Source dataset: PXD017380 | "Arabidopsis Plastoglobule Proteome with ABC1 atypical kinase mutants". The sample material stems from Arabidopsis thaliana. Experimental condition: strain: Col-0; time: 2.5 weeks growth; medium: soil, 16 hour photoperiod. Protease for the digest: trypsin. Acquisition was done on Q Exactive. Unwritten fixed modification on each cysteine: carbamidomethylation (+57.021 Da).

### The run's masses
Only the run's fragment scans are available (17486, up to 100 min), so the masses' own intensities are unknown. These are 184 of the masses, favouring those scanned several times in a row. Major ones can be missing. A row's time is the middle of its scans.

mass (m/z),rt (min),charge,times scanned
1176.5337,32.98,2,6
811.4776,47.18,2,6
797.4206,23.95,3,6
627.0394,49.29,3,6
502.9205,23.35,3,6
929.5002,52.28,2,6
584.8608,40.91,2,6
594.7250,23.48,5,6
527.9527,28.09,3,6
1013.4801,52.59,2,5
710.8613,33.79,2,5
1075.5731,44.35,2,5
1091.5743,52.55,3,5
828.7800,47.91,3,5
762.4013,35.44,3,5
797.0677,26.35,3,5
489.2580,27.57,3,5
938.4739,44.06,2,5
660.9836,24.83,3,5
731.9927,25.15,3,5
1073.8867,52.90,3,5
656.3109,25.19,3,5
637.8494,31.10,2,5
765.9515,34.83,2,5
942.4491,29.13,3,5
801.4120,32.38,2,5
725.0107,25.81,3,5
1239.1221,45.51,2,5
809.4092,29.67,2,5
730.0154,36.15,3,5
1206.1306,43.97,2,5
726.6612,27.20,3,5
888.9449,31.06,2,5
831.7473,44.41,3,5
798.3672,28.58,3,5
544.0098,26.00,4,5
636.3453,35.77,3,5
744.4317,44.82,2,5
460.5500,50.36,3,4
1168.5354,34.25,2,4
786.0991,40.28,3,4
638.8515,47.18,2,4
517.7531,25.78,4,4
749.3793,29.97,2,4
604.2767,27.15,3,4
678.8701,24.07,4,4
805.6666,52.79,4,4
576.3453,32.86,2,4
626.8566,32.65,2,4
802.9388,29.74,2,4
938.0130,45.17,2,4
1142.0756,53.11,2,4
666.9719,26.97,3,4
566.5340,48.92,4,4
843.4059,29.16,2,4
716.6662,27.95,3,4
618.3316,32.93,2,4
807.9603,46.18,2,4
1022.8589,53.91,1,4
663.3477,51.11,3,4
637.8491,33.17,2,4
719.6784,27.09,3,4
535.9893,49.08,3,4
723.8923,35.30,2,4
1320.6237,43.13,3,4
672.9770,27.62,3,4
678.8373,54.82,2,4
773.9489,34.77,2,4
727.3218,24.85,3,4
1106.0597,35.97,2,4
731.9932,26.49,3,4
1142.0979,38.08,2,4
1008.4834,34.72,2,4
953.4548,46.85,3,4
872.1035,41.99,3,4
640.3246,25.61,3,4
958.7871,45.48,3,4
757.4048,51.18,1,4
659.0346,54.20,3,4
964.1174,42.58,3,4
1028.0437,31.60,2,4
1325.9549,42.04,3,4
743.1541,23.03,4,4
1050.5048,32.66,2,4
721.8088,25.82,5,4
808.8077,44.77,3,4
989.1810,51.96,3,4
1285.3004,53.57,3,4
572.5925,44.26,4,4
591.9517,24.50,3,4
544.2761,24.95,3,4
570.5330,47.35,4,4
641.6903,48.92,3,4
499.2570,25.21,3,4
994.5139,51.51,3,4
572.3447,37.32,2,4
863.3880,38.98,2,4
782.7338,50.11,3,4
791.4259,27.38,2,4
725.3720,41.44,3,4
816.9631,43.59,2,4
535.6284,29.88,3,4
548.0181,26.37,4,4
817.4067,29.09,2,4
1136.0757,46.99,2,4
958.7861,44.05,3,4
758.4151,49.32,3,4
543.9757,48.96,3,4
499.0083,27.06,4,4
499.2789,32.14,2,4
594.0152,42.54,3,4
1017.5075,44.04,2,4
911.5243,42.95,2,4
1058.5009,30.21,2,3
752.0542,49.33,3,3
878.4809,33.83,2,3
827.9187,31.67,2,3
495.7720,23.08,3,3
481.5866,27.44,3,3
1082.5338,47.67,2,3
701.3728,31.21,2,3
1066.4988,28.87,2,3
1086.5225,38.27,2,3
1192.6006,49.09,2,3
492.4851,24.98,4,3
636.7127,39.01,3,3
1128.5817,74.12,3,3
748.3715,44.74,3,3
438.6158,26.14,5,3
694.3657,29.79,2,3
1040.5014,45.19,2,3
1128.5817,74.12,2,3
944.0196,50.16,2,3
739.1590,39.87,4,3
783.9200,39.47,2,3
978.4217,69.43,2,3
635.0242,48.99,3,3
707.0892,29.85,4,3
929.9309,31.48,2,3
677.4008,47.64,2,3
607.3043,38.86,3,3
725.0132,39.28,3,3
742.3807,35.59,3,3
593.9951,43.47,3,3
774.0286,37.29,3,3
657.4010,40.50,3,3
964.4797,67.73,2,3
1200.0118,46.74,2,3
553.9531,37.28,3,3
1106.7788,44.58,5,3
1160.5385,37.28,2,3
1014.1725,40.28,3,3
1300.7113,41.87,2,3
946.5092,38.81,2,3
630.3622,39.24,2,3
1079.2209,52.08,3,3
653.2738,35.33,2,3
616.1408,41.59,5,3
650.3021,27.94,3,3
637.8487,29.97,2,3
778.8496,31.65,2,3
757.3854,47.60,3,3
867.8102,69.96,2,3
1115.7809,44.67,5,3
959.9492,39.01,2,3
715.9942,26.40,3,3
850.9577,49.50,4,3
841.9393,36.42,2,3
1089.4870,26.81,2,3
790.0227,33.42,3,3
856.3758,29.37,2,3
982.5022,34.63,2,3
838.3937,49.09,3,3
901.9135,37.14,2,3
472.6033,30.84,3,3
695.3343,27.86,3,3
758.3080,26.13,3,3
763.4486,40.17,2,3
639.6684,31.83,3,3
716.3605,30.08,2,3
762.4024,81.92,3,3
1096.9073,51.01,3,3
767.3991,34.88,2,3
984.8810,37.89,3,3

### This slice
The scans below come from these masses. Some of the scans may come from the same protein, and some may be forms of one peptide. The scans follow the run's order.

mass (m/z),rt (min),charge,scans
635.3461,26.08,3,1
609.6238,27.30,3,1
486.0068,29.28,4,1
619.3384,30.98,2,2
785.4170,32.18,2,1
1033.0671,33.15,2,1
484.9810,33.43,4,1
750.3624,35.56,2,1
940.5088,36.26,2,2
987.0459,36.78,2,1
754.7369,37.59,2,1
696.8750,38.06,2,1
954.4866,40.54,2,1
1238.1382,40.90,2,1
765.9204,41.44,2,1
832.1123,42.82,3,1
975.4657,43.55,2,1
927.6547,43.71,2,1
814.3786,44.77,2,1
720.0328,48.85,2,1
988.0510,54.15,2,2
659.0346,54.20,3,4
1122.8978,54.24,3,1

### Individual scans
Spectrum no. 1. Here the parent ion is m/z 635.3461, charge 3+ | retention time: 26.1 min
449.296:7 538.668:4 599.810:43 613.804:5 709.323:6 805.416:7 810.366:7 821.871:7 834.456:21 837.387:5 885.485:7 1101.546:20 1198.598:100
Candidate: HVLVEKPPAQDATELEK
ID confidence: tentative
Marked peaks: 1101.55 (y10); 1198.60 (y11); 599.81 (y11(2+)); 834.46 (y15(2+))

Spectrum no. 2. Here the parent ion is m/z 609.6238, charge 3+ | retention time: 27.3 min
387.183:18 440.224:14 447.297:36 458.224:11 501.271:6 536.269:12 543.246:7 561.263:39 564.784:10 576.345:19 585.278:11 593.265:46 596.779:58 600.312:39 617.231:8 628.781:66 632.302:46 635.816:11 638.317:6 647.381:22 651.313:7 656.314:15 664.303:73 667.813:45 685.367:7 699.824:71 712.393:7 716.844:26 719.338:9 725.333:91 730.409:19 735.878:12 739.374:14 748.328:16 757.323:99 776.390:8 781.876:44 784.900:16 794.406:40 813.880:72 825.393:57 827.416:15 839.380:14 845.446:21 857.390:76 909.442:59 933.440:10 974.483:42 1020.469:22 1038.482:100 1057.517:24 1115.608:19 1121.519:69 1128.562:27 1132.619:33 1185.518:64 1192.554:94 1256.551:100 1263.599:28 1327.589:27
Candidate: LSLDAAAM[Oxidation]EDM[Oxidation]AETAKK
ID confidence: confident
Marked peaks: 447.30 (y4); 576.35 (y5); 647.38 (y6); 794.41 (y7); 909.44 (y8); 1038.48 (y9); 1185.52 (y10); 593.27 (y10(2+)); 1256.55 (y11); 628.78 (y11(2+)); 1327.59 (y12); 664.30 (y12(2+)); 699.82 (y13(2+)); 757.32 (y14(2+)); 813.88 (y15(2+)); 857.39 (y16(2+)); 730.41 (y7-CH4SO); 776.39 (y7-H2O); 845.45 (y8-CH4SO); 974.48 (y9-CH4SO); 1020.47 (y9-H2O); 1121.52 (y10-CH4SO); 561.26 (y10-CH4SO(2+)); 1192.55 (y11-CH4SO); 596.78 (y11-CH4SO(2+)); 1263.60 (y12-CH4SO); 632.30 (y12-CH4SO(2+)); 725.33 (y14-CH4SO(2+)); 748.33 (y14-H2O(2+)); 781.88 (y15-CH4SO(2+)); 825.39 (y16-CH4SO(2+))

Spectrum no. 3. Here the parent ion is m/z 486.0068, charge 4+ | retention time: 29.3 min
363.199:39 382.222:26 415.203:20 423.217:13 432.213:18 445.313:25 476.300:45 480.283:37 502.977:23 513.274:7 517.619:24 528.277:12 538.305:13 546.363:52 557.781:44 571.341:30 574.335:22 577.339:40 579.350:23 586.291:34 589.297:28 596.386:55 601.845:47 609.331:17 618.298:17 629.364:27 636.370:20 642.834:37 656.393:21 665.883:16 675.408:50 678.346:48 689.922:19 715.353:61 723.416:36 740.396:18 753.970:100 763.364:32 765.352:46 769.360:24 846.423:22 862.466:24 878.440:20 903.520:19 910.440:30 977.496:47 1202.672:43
Candidate: NEFGYKPTTDLETGLKK
ID confidence: fairly confident
Marked peaks: 445.31 (y4); 546.36 (y5); 675.41 (y6); 903.52 (y8); 1202.67 (y11); 601.85 (y11(2+)); 665.88 (y12(2+)); 517.62 (y14(3+))

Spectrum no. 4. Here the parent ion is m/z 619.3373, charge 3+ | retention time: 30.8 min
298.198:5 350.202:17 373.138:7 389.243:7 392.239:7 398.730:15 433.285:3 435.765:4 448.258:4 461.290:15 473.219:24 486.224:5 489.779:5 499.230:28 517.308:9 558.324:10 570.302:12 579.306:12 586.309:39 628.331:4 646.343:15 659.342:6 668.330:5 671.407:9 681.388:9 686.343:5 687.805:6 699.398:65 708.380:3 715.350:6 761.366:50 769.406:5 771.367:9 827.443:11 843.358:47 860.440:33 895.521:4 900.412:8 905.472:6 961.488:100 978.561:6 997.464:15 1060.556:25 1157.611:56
Candidate: THPHLLPVTVDEQLEK
ID confidence: confident
Marked peaks: 389.24 (y3); 517.31 (y4); 646.34 (y5); 761.37 (y6); 860.44 (y7); 961.49 (y8); 1060.56 (y9); 1157.61 (y10); 579.31 (y10(2+)); 473.22 (b4); 586.31 (b5); 699.40 (b6); 350.20 (b6(2+)); 398.73 (b7(2+)); 895.52 (b8); 448.26 (b8(2+)); 628.33 (y5-H2O); 570.30 (y10-H2O(2+)); 681.39 (b6-H2O); 978.56 (b9-H2O); 489.78 (b9-H2O(2+)); 373.14 (internal-DEQ); 461.29 (internal-PHLL); 486.22 (internal-DEQL)

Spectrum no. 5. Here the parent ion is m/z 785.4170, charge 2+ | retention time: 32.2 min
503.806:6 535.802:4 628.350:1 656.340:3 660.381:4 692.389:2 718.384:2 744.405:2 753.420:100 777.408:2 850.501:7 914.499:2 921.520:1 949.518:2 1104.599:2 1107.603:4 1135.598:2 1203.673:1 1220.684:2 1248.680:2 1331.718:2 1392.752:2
Candidate: GEVVDRPPVWLM[Oxidation]R
ID confidence: fairly confident
Marked peaks: 914.50 (y7); 535.80 (y8(2+)); 692.39 (y11(2+)); 656.34 (b6); 949.52 (b9); 1135.60 (b10); 1248.68 (b11); 850.50 (y7-CH4SO); 503.81 (y8-CH4SO(2+)); 1331.72 (b12-CH4SO); 628.35 (a6); 921.52 (a9); 1107.60 (a10); 1220.68 (a11); 753.42 (parent-CH4SO(2+))

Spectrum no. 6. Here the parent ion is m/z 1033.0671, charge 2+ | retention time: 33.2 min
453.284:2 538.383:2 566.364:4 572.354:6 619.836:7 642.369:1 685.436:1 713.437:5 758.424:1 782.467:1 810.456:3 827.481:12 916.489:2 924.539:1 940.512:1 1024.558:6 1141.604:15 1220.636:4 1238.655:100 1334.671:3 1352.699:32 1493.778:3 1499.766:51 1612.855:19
Candidate: GKGPIIFNPPQSAADVAQVR
ID confidence: fairly confident
Marked peaks: 572.35 (y5); 758.42 (y7); 916.49 (y9); 1141.60 (y11); 1238.66 (y12); 619.84 (y12(2+)); 1352.70 (y13); 1499.77 (y14); 1612.86 (y15); 940.51 (y18(2+)); 453.28 (b5); 566.36 (b6); 713.44 (b7); 827.48 (b8); 924.54 (b9); 1493.78 (b15); 1220.64 (y12-H2O); 810.46 (b8-NH3); 1024.56 (parent-NH3(2+))

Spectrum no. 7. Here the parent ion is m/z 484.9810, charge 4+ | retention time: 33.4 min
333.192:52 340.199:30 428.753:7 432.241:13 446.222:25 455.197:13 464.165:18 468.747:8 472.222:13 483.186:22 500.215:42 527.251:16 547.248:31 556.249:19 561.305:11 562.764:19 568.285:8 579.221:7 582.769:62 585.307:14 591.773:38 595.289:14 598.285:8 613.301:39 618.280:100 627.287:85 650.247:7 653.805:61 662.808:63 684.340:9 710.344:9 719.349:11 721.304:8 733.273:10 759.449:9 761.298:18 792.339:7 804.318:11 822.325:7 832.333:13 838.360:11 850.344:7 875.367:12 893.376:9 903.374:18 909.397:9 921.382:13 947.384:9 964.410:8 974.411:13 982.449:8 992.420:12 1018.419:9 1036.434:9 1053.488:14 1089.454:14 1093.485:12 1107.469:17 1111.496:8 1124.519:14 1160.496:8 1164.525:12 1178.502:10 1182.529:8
Candidate: unidentified

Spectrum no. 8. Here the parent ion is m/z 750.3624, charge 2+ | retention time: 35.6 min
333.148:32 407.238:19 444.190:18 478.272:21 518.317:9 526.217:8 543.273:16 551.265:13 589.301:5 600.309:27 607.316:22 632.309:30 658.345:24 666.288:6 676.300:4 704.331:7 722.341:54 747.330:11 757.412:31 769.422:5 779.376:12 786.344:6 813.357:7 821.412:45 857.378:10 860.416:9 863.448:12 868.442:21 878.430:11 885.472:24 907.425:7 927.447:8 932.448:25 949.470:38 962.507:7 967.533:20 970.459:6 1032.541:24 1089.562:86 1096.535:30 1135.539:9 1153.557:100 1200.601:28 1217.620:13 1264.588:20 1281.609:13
Candidate: AFQGFQVDEALM[Oxidation]K
ID confidence: fairly confident
Marked peaks: 407.24 (y3); 478.27 (y4); 607.32 (y5); 722.34 (y6); 821.41 (y7); 949.47 (y8); 1096.54 (y9); 1153.56 (y10); 1281.61 (y11); 551.27 (b5); 589.30 (y5-H2O); 658.35 (y6-CH4SO); 704.33 (y6-H2O); 757.41 (y7-CH4SO); 885.47 (y8-CH4SO); 932.45 (y8-NH3); 1032.54 (y9-CH4SO); 1089.56 (y10-CH4SO); 1135.54 (y10-H2O); 1217.62 (y11-CH4SO); 1264.59 (y11-NH3); 632.31 (y11-H2O(2+))

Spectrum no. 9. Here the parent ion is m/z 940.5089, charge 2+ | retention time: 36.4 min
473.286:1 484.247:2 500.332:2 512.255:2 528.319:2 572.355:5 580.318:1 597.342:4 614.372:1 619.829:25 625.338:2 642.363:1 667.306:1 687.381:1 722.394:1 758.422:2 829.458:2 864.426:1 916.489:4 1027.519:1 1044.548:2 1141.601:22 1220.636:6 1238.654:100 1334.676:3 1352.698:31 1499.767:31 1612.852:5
Relative to scan 6, the neutral mass is about 185.12 Da lighter. Recurring here: that scan's y7, y9, y11, y12, y12(2+), y13, y14 and y15. Shifted by that mass: scan 6's b7 to 528.32 (b5 here), b8 to 642.36 (b6 here).
Candidate: GPIIFNPPQSAADVAQVR
ID confidence: confident
Marked peaks: 473.29 (y4); 572.36 (y5); 687.38 (y6); 758.42 (y7); 829.46 (y8); 916.49 (y9); 1044.55 (y10); 1141.60 (y11); 1238.65 (y12); 619.83 (y12(2+)); 1352.70 (y13); 1499.77 (y14); 1612.85 (y15); 528.32 (b5); 642.36 (b6); 1027.52 (y10-NH3); 1220.64 (y12-H2O); 1334.68 (y13-H2O); 625.34 (b6-NH3); 722.39 (b7-NH3); 614.37 (a6)

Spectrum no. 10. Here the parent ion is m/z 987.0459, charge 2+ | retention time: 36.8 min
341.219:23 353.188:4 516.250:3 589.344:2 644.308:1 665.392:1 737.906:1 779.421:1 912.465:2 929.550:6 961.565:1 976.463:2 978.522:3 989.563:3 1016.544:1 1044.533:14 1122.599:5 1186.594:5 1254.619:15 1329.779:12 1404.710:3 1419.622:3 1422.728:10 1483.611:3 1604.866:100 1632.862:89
Candidate: [Gln->pyro-Glu]-QQLYQPFRPPPSPIPPK
ID confidence: fairly confident
Marked peaks: 341.22 (y3); 929.55 (y9); 1329.78 (y12); 665.39 (y12(2+)); 353.19 (b3); 516.25 (b4); 644.31 (b5); 1044.53 (b8); 1422.73 (b12); 1632.86 (b14); 1404.71 (b12-H2O); 1016.54 (a8); 1604.87 (a14); 978.52 (parent-NH3(2+))

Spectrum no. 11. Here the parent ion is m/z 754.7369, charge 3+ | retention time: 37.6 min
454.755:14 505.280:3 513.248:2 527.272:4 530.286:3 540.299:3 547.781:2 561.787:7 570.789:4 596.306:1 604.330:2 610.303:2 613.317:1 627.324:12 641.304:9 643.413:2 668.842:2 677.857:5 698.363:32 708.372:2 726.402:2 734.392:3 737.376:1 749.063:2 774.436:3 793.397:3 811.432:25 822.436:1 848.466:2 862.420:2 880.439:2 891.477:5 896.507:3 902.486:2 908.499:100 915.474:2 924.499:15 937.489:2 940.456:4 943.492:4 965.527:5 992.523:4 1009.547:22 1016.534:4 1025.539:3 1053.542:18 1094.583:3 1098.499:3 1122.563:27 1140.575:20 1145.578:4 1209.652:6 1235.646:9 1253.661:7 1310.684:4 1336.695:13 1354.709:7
Candidate: LFDHQLGLESLTPIASIHDR
ID confidence: confident
Marked peaks: 540.30 (y4); 627.32 (y5); 698.36 (y6); 908.50 (y8); 454.76 (y8(2+)); 1009.55 (y9); 505.28 (y9(2+)); 1209.65 (y11); 726.40 (y13(2+)); 513.25 (b4); 641.30 (b5); 924.50 (b8); 1053.54 (b9); 527.27 (b9(2+)); 1140.58 (b10); 570.79 (b10(2+)); 1253.66 (b11); 1354.71 (b12); 677.86 (b12(2+)); 610.30 (y5-NH3); 891.48 (y8-NH3); 992.52 (y9-NH3); 793.40 (b7-H2O); 1122.56 (b10-H2O); 561.79 (b10-H2O(2+)); 1235.65 (b11-H2O); 1336.70 (b12-H2O); 896.51 (a8); 749.06 (parent-NH3(3+))

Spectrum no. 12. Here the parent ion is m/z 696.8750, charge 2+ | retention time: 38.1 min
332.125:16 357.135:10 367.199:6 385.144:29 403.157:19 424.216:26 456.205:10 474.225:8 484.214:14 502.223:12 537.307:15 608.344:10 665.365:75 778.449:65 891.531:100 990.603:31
Candidate: ESDAVLLGAIGGYK
ID confidence: confident
Marked peaks: 367.20 (y3); 424.22 (y4); 537.31 (y5); 608.34 (y6); 665.37 (y7); 778.45 (y8); 891.53 (y9); 990.60 (y10); 502.22 (b5); 385.14 (b4-H2O); 474.23 (a5)

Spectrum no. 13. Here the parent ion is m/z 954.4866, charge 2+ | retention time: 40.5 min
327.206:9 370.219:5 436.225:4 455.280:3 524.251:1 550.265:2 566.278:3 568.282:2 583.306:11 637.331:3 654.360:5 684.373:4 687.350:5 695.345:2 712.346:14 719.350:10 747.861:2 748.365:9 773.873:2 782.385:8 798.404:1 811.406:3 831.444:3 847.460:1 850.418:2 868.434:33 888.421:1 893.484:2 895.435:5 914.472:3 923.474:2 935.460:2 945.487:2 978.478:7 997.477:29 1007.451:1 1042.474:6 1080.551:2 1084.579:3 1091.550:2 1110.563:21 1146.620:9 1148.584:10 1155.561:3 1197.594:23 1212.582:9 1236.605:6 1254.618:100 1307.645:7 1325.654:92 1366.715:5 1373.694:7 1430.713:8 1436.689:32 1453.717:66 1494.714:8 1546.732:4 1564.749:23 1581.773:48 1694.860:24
Candidate: NVLQQAGSLEGVEFNFR
ID confidence: confident
Marked peaks: 583.31 (y4); 712.35 (y5); 811.41 (y6); 868.43 (y7); 997.48 (y8); 1110.56 (y9); 1197.59 (y10); 1254.62 (y11); 1453.72 (y13); 1581.77 (y14); 1694.86 (y15); 327.21 (b3); 654.36 (b6); 798.40 (b8); 566.28 (y4-NH3); 850.42 (y7-H2O); 1236.61 (y11-H2O); 1436.69 (y13-NH3); 1564.75 (y14-NH3); 782.39 (y14-H2O(2+)); 637.33 (b6-NH3); 893.48 (b9-H2O); 945.49 (parent-H2O(2+))

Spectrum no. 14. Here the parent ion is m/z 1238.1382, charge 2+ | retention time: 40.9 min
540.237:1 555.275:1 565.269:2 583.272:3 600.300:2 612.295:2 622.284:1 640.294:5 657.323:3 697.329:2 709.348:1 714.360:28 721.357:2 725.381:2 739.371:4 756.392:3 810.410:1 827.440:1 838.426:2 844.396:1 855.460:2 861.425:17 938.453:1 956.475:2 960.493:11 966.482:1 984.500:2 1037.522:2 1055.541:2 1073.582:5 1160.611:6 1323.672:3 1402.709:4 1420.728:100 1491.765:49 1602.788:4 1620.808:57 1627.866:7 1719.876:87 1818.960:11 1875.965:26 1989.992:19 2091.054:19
Candidate: GVEVTNGVVEAPYSIVFPQAENR
ID confidence: confident
Marked peaks: 714.36 (y6); 861.43 (y7); 960.49 (y8); 1073.58 (y9); 1160.61 (y10); 1323.67 (y11); 1420.73 (y12); 1491.77 (y13); 1620.81 (y14); 1719.88 (y15); 1818.96 (y16); 1875.97 (y17); 2091.05 (y19); 600.30 (b6); 657.32 (b7); 756.39 (b8); 855.46 (b9); 984.50 (b10); 1055.54 (b11); 697.33 (y6-NH3); 844.40 (y7-NH3); 1602.79 (y14-H2O); 583.27 (b6-NH3); 640.29 (b7-NH3); 739.37 (b8-NH3); 838.43 (b9-NH3); 1037.52 (b11-H2O)

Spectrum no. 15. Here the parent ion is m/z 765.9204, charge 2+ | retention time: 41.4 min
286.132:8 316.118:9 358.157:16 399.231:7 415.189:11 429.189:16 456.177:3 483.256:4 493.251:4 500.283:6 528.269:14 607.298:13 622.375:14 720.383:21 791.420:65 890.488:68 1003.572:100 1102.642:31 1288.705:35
Candidate: IEDAVLVALNNGFR
ID confidence: confident
Marked peaks: 493.25 (y4); 607.30 (y5); 720.38 (y6); 791.42 (y7); 890.49 (y8); 1003.57 (y9); 1102.64 (y10); 1288.71 (y12); 528.27 (b5); 316.12 (internal-EDA)

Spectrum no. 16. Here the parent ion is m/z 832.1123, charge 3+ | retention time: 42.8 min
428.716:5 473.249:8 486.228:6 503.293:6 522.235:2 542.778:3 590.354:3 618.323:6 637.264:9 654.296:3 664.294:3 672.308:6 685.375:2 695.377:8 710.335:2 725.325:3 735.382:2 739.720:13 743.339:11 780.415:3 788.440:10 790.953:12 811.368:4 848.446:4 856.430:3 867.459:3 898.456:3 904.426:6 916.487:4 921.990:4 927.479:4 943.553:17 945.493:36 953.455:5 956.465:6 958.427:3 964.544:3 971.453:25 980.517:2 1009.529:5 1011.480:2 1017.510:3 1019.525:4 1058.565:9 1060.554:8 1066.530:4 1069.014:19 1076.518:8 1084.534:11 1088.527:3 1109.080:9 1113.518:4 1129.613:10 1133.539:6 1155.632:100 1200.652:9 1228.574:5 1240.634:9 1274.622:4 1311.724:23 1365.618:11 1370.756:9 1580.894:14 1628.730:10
Candidate: EM[Oxidation]PIGGAALDLVGVPLPEETISAAK
ID confidence: confident
Marked peaks: 590.35 (y6); 848.45 (y8); 945.49 (y9); 473.25 (y9(2+)); 1058.57 (y10); 1155.63 (y11); 1311.72 (y13); 672.31 (b7); 743.34 (b8); 856.43 (b9); 971.45 (b10); 1084.53 (b11); 1240.63 (b13); 927.48 (y9-H2O); 654.30 (b7-H2O); 725.33 (b8-H2O); 953.46 (b10-H2O); 1066.53 (b11-H2O)

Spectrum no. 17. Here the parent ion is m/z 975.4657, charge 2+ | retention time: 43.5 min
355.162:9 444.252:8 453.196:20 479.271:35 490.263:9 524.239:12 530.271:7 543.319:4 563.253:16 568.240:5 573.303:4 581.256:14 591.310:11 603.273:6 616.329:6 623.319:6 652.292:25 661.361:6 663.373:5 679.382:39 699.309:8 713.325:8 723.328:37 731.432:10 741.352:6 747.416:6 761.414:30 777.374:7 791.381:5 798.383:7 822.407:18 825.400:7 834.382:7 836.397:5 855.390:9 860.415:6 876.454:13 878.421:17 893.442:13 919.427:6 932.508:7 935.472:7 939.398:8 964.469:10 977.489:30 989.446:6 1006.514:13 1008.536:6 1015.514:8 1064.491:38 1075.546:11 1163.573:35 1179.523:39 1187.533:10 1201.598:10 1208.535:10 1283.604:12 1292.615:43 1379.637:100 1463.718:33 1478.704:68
Candidate: TGVDVVSLDWTVDMAEGR
ID confidence: fairly confident
Marked peaks: 777.37 (y7); 878.42 (y8); 1064.49 (y9); 1179.52 (y10); 1292.62 (y11); 1379.64 (y12); 1478.70 (y13); 860.42 (y8-H2O); 524.24 (y9-NH3(2+)); 581.26 (y10-H2O(2+)); 355.16 (b4-H2O)

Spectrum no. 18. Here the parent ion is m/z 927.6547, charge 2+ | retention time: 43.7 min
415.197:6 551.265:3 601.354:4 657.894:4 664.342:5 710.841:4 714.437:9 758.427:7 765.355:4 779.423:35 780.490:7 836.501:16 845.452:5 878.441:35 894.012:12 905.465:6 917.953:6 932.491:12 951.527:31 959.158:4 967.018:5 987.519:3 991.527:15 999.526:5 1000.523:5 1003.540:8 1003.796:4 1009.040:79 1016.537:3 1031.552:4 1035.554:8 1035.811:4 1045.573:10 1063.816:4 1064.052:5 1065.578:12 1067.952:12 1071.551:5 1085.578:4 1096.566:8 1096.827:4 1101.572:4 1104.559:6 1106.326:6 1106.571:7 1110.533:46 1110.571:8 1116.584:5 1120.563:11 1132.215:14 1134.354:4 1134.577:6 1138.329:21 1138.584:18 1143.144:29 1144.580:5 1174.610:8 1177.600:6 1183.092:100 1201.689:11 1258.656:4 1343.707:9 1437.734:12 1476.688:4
Candidate: not identified

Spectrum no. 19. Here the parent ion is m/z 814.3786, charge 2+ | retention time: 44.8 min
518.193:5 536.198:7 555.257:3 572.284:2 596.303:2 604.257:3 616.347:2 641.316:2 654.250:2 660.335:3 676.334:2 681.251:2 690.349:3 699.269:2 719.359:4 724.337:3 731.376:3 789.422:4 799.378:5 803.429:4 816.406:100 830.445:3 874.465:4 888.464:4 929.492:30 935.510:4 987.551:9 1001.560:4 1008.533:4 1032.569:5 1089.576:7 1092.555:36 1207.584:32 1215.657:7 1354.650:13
Candidate: TGDFDYLPFFYSR
ID confidence: confident
Marked peaks: 572.28 (y4); 719.36 (y5); 816.41 (y6); 929.49 (y7); 1092.56 (y8); 1207.58 (y9); 1354.65 (y10); 536.20 (b5); 699.27 (b6); 555.26 (y4-NH3); 799.38 (y6-NH3); 518.19 (b5-H2O); 681.25 (b6-H2O)

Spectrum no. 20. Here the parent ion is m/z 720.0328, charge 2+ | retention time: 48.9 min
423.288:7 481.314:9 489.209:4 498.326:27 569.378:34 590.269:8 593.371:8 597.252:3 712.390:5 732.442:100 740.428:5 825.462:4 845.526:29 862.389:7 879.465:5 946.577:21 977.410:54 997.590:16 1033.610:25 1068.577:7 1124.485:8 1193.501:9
Candidate: none found

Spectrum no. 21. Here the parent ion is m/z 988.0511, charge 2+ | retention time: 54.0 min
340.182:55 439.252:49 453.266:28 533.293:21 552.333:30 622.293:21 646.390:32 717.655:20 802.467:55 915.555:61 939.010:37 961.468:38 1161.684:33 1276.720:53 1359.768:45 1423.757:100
Candidate: VPIEIM[Oxidation]DFVIGVLDSIAK
ID confidence: fairly confident
Marked peaks: 533.29 (y5); 802.47 (y8); 915.56 (y9); 1161.68 (y11); 1276.72 (y12); 1423.76 (y13); 439.25 (b4); 552.33 (b5); 961.47 (b8)

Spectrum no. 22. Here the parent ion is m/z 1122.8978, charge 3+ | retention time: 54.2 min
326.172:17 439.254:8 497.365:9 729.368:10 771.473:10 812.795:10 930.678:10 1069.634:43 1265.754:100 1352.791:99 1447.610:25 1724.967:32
Candidate: SGDEDSNENFAPLAPVELESPVGQLLEQILR
ID confidence: tentative
Marked peaks: 771.47 (y6); 1069.63 (y9); 1265.75 (y11); 1352.79 (y12); 1447.61 (b14); 326.17 (internal-PVE); 439.25 (internal-PVEL)

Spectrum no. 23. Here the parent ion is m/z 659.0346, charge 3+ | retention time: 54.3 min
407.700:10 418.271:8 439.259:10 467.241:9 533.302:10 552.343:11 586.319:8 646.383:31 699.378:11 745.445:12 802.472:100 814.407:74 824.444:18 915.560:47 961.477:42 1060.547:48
Same neutral mass as scan 21, in a different charge state and at about the same time. Shared peaks include scan 21's b4, b5, b8, y5, y8 and y9.
Candidate: VPIEIM[Oxidation]DFVIGVLDSIAK
ID confidence: confident
Marked peaks: 418.27 (y4); 533.30 (y5); 646.38 (y6); 745.45 (y7); 802.47 (y8); 915.56 (y9); 439.26 (b4); 552.34 (b5); 699.38 (b6); 814.41 (b7); 961.48 (b8); 1060.55 (b9); 824.44 (y15-H2O(2+))

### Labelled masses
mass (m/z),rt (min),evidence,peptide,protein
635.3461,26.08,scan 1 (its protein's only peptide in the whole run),HVLVEKPPAQDATELEK (uncertain),"Uncharacterized protein (A0A5S9WTI5), if the peptide is right (rests on one peptide)"
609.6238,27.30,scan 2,LSLDAAAM[Oxidation]EDM[Oxidation]AETAKK,COG0212
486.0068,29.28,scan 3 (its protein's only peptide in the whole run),NEFGYKPTTDLETGLKK,GAE1 (rests on one peptide)
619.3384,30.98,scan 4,THPHLLPVTVDEQLEK,hypothetical protein (A0A7G2E0N1)
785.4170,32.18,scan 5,GEVVDRPPVWLM[Oxidation]R,HEME2
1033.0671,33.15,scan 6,GKGPIIFNPPQSAADVAQVR,HEME2
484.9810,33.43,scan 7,unlabelled,-
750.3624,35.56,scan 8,AFQGFQVDEALM[Oxidation]K,OTC
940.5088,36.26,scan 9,GPIIFNPPQSAADVAQVR,HEME2
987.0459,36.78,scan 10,[Gln->pyro-Glu]-QQLYQPFRPPPSPIPPK,RAF1.1
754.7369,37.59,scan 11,LFDHQLGLESLTPIASIHDR,SQD1
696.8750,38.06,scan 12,ESDAVLLGAIGGYK,IMDH2
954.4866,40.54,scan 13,NVLQQAGSLEGVEFNFR,IMDH2
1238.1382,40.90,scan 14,GVEVTNGVVEAPYSIVFPQAENR,OTC
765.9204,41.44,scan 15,IEDAVLVALNNGFR,IMDH2
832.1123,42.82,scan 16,EM[Oxidation]PIGGAALDLVGVPLPEETISAAK,IMDH2
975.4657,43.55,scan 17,TGVDVVSLDWTVDMAEGR,HEME2
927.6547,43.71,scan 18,unlabelled,-
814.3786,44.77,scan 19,TGDFDYLPFFYSR,MDAR4
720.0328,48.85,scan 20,unlabelled,-
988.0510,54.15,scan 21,VPIEIM[Oxidation]DFVIGVLDSIAK,DVR
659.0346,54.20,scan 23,VPIEIM[Oxidation]DFVIGVLDSIAK,DVR
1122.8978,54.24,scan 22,SGDEDSNENFAPLAPVELESPVGQLLEQILR (uncertain),"hypothetical protein (A0A7G2E0N1), if the peptide is right"

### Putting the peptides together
- Scans 5, 6, 9 and 17: 4 peptides of Uroporphyrinogen decarboxylase 2, chloroplastic (HEME2, O22886). These scans cover residues 62-74, 141-160 and 307-324 of its 394 residues.
- Scans 8 and 14: 2 peptides of Ornithine transcarbamylase, chloroplastic (OTC, O50039). These scans cover residues 310-322 and 339-361 of its 375 residues.
- Scans 12, 13, 15 and 16: 4 peptides of 3-isopropylmalate dehydrogenase 2, chloroplastic (IMDH2, P93832). These scans cover residues 63-118 and 359-372 of its 405 residues.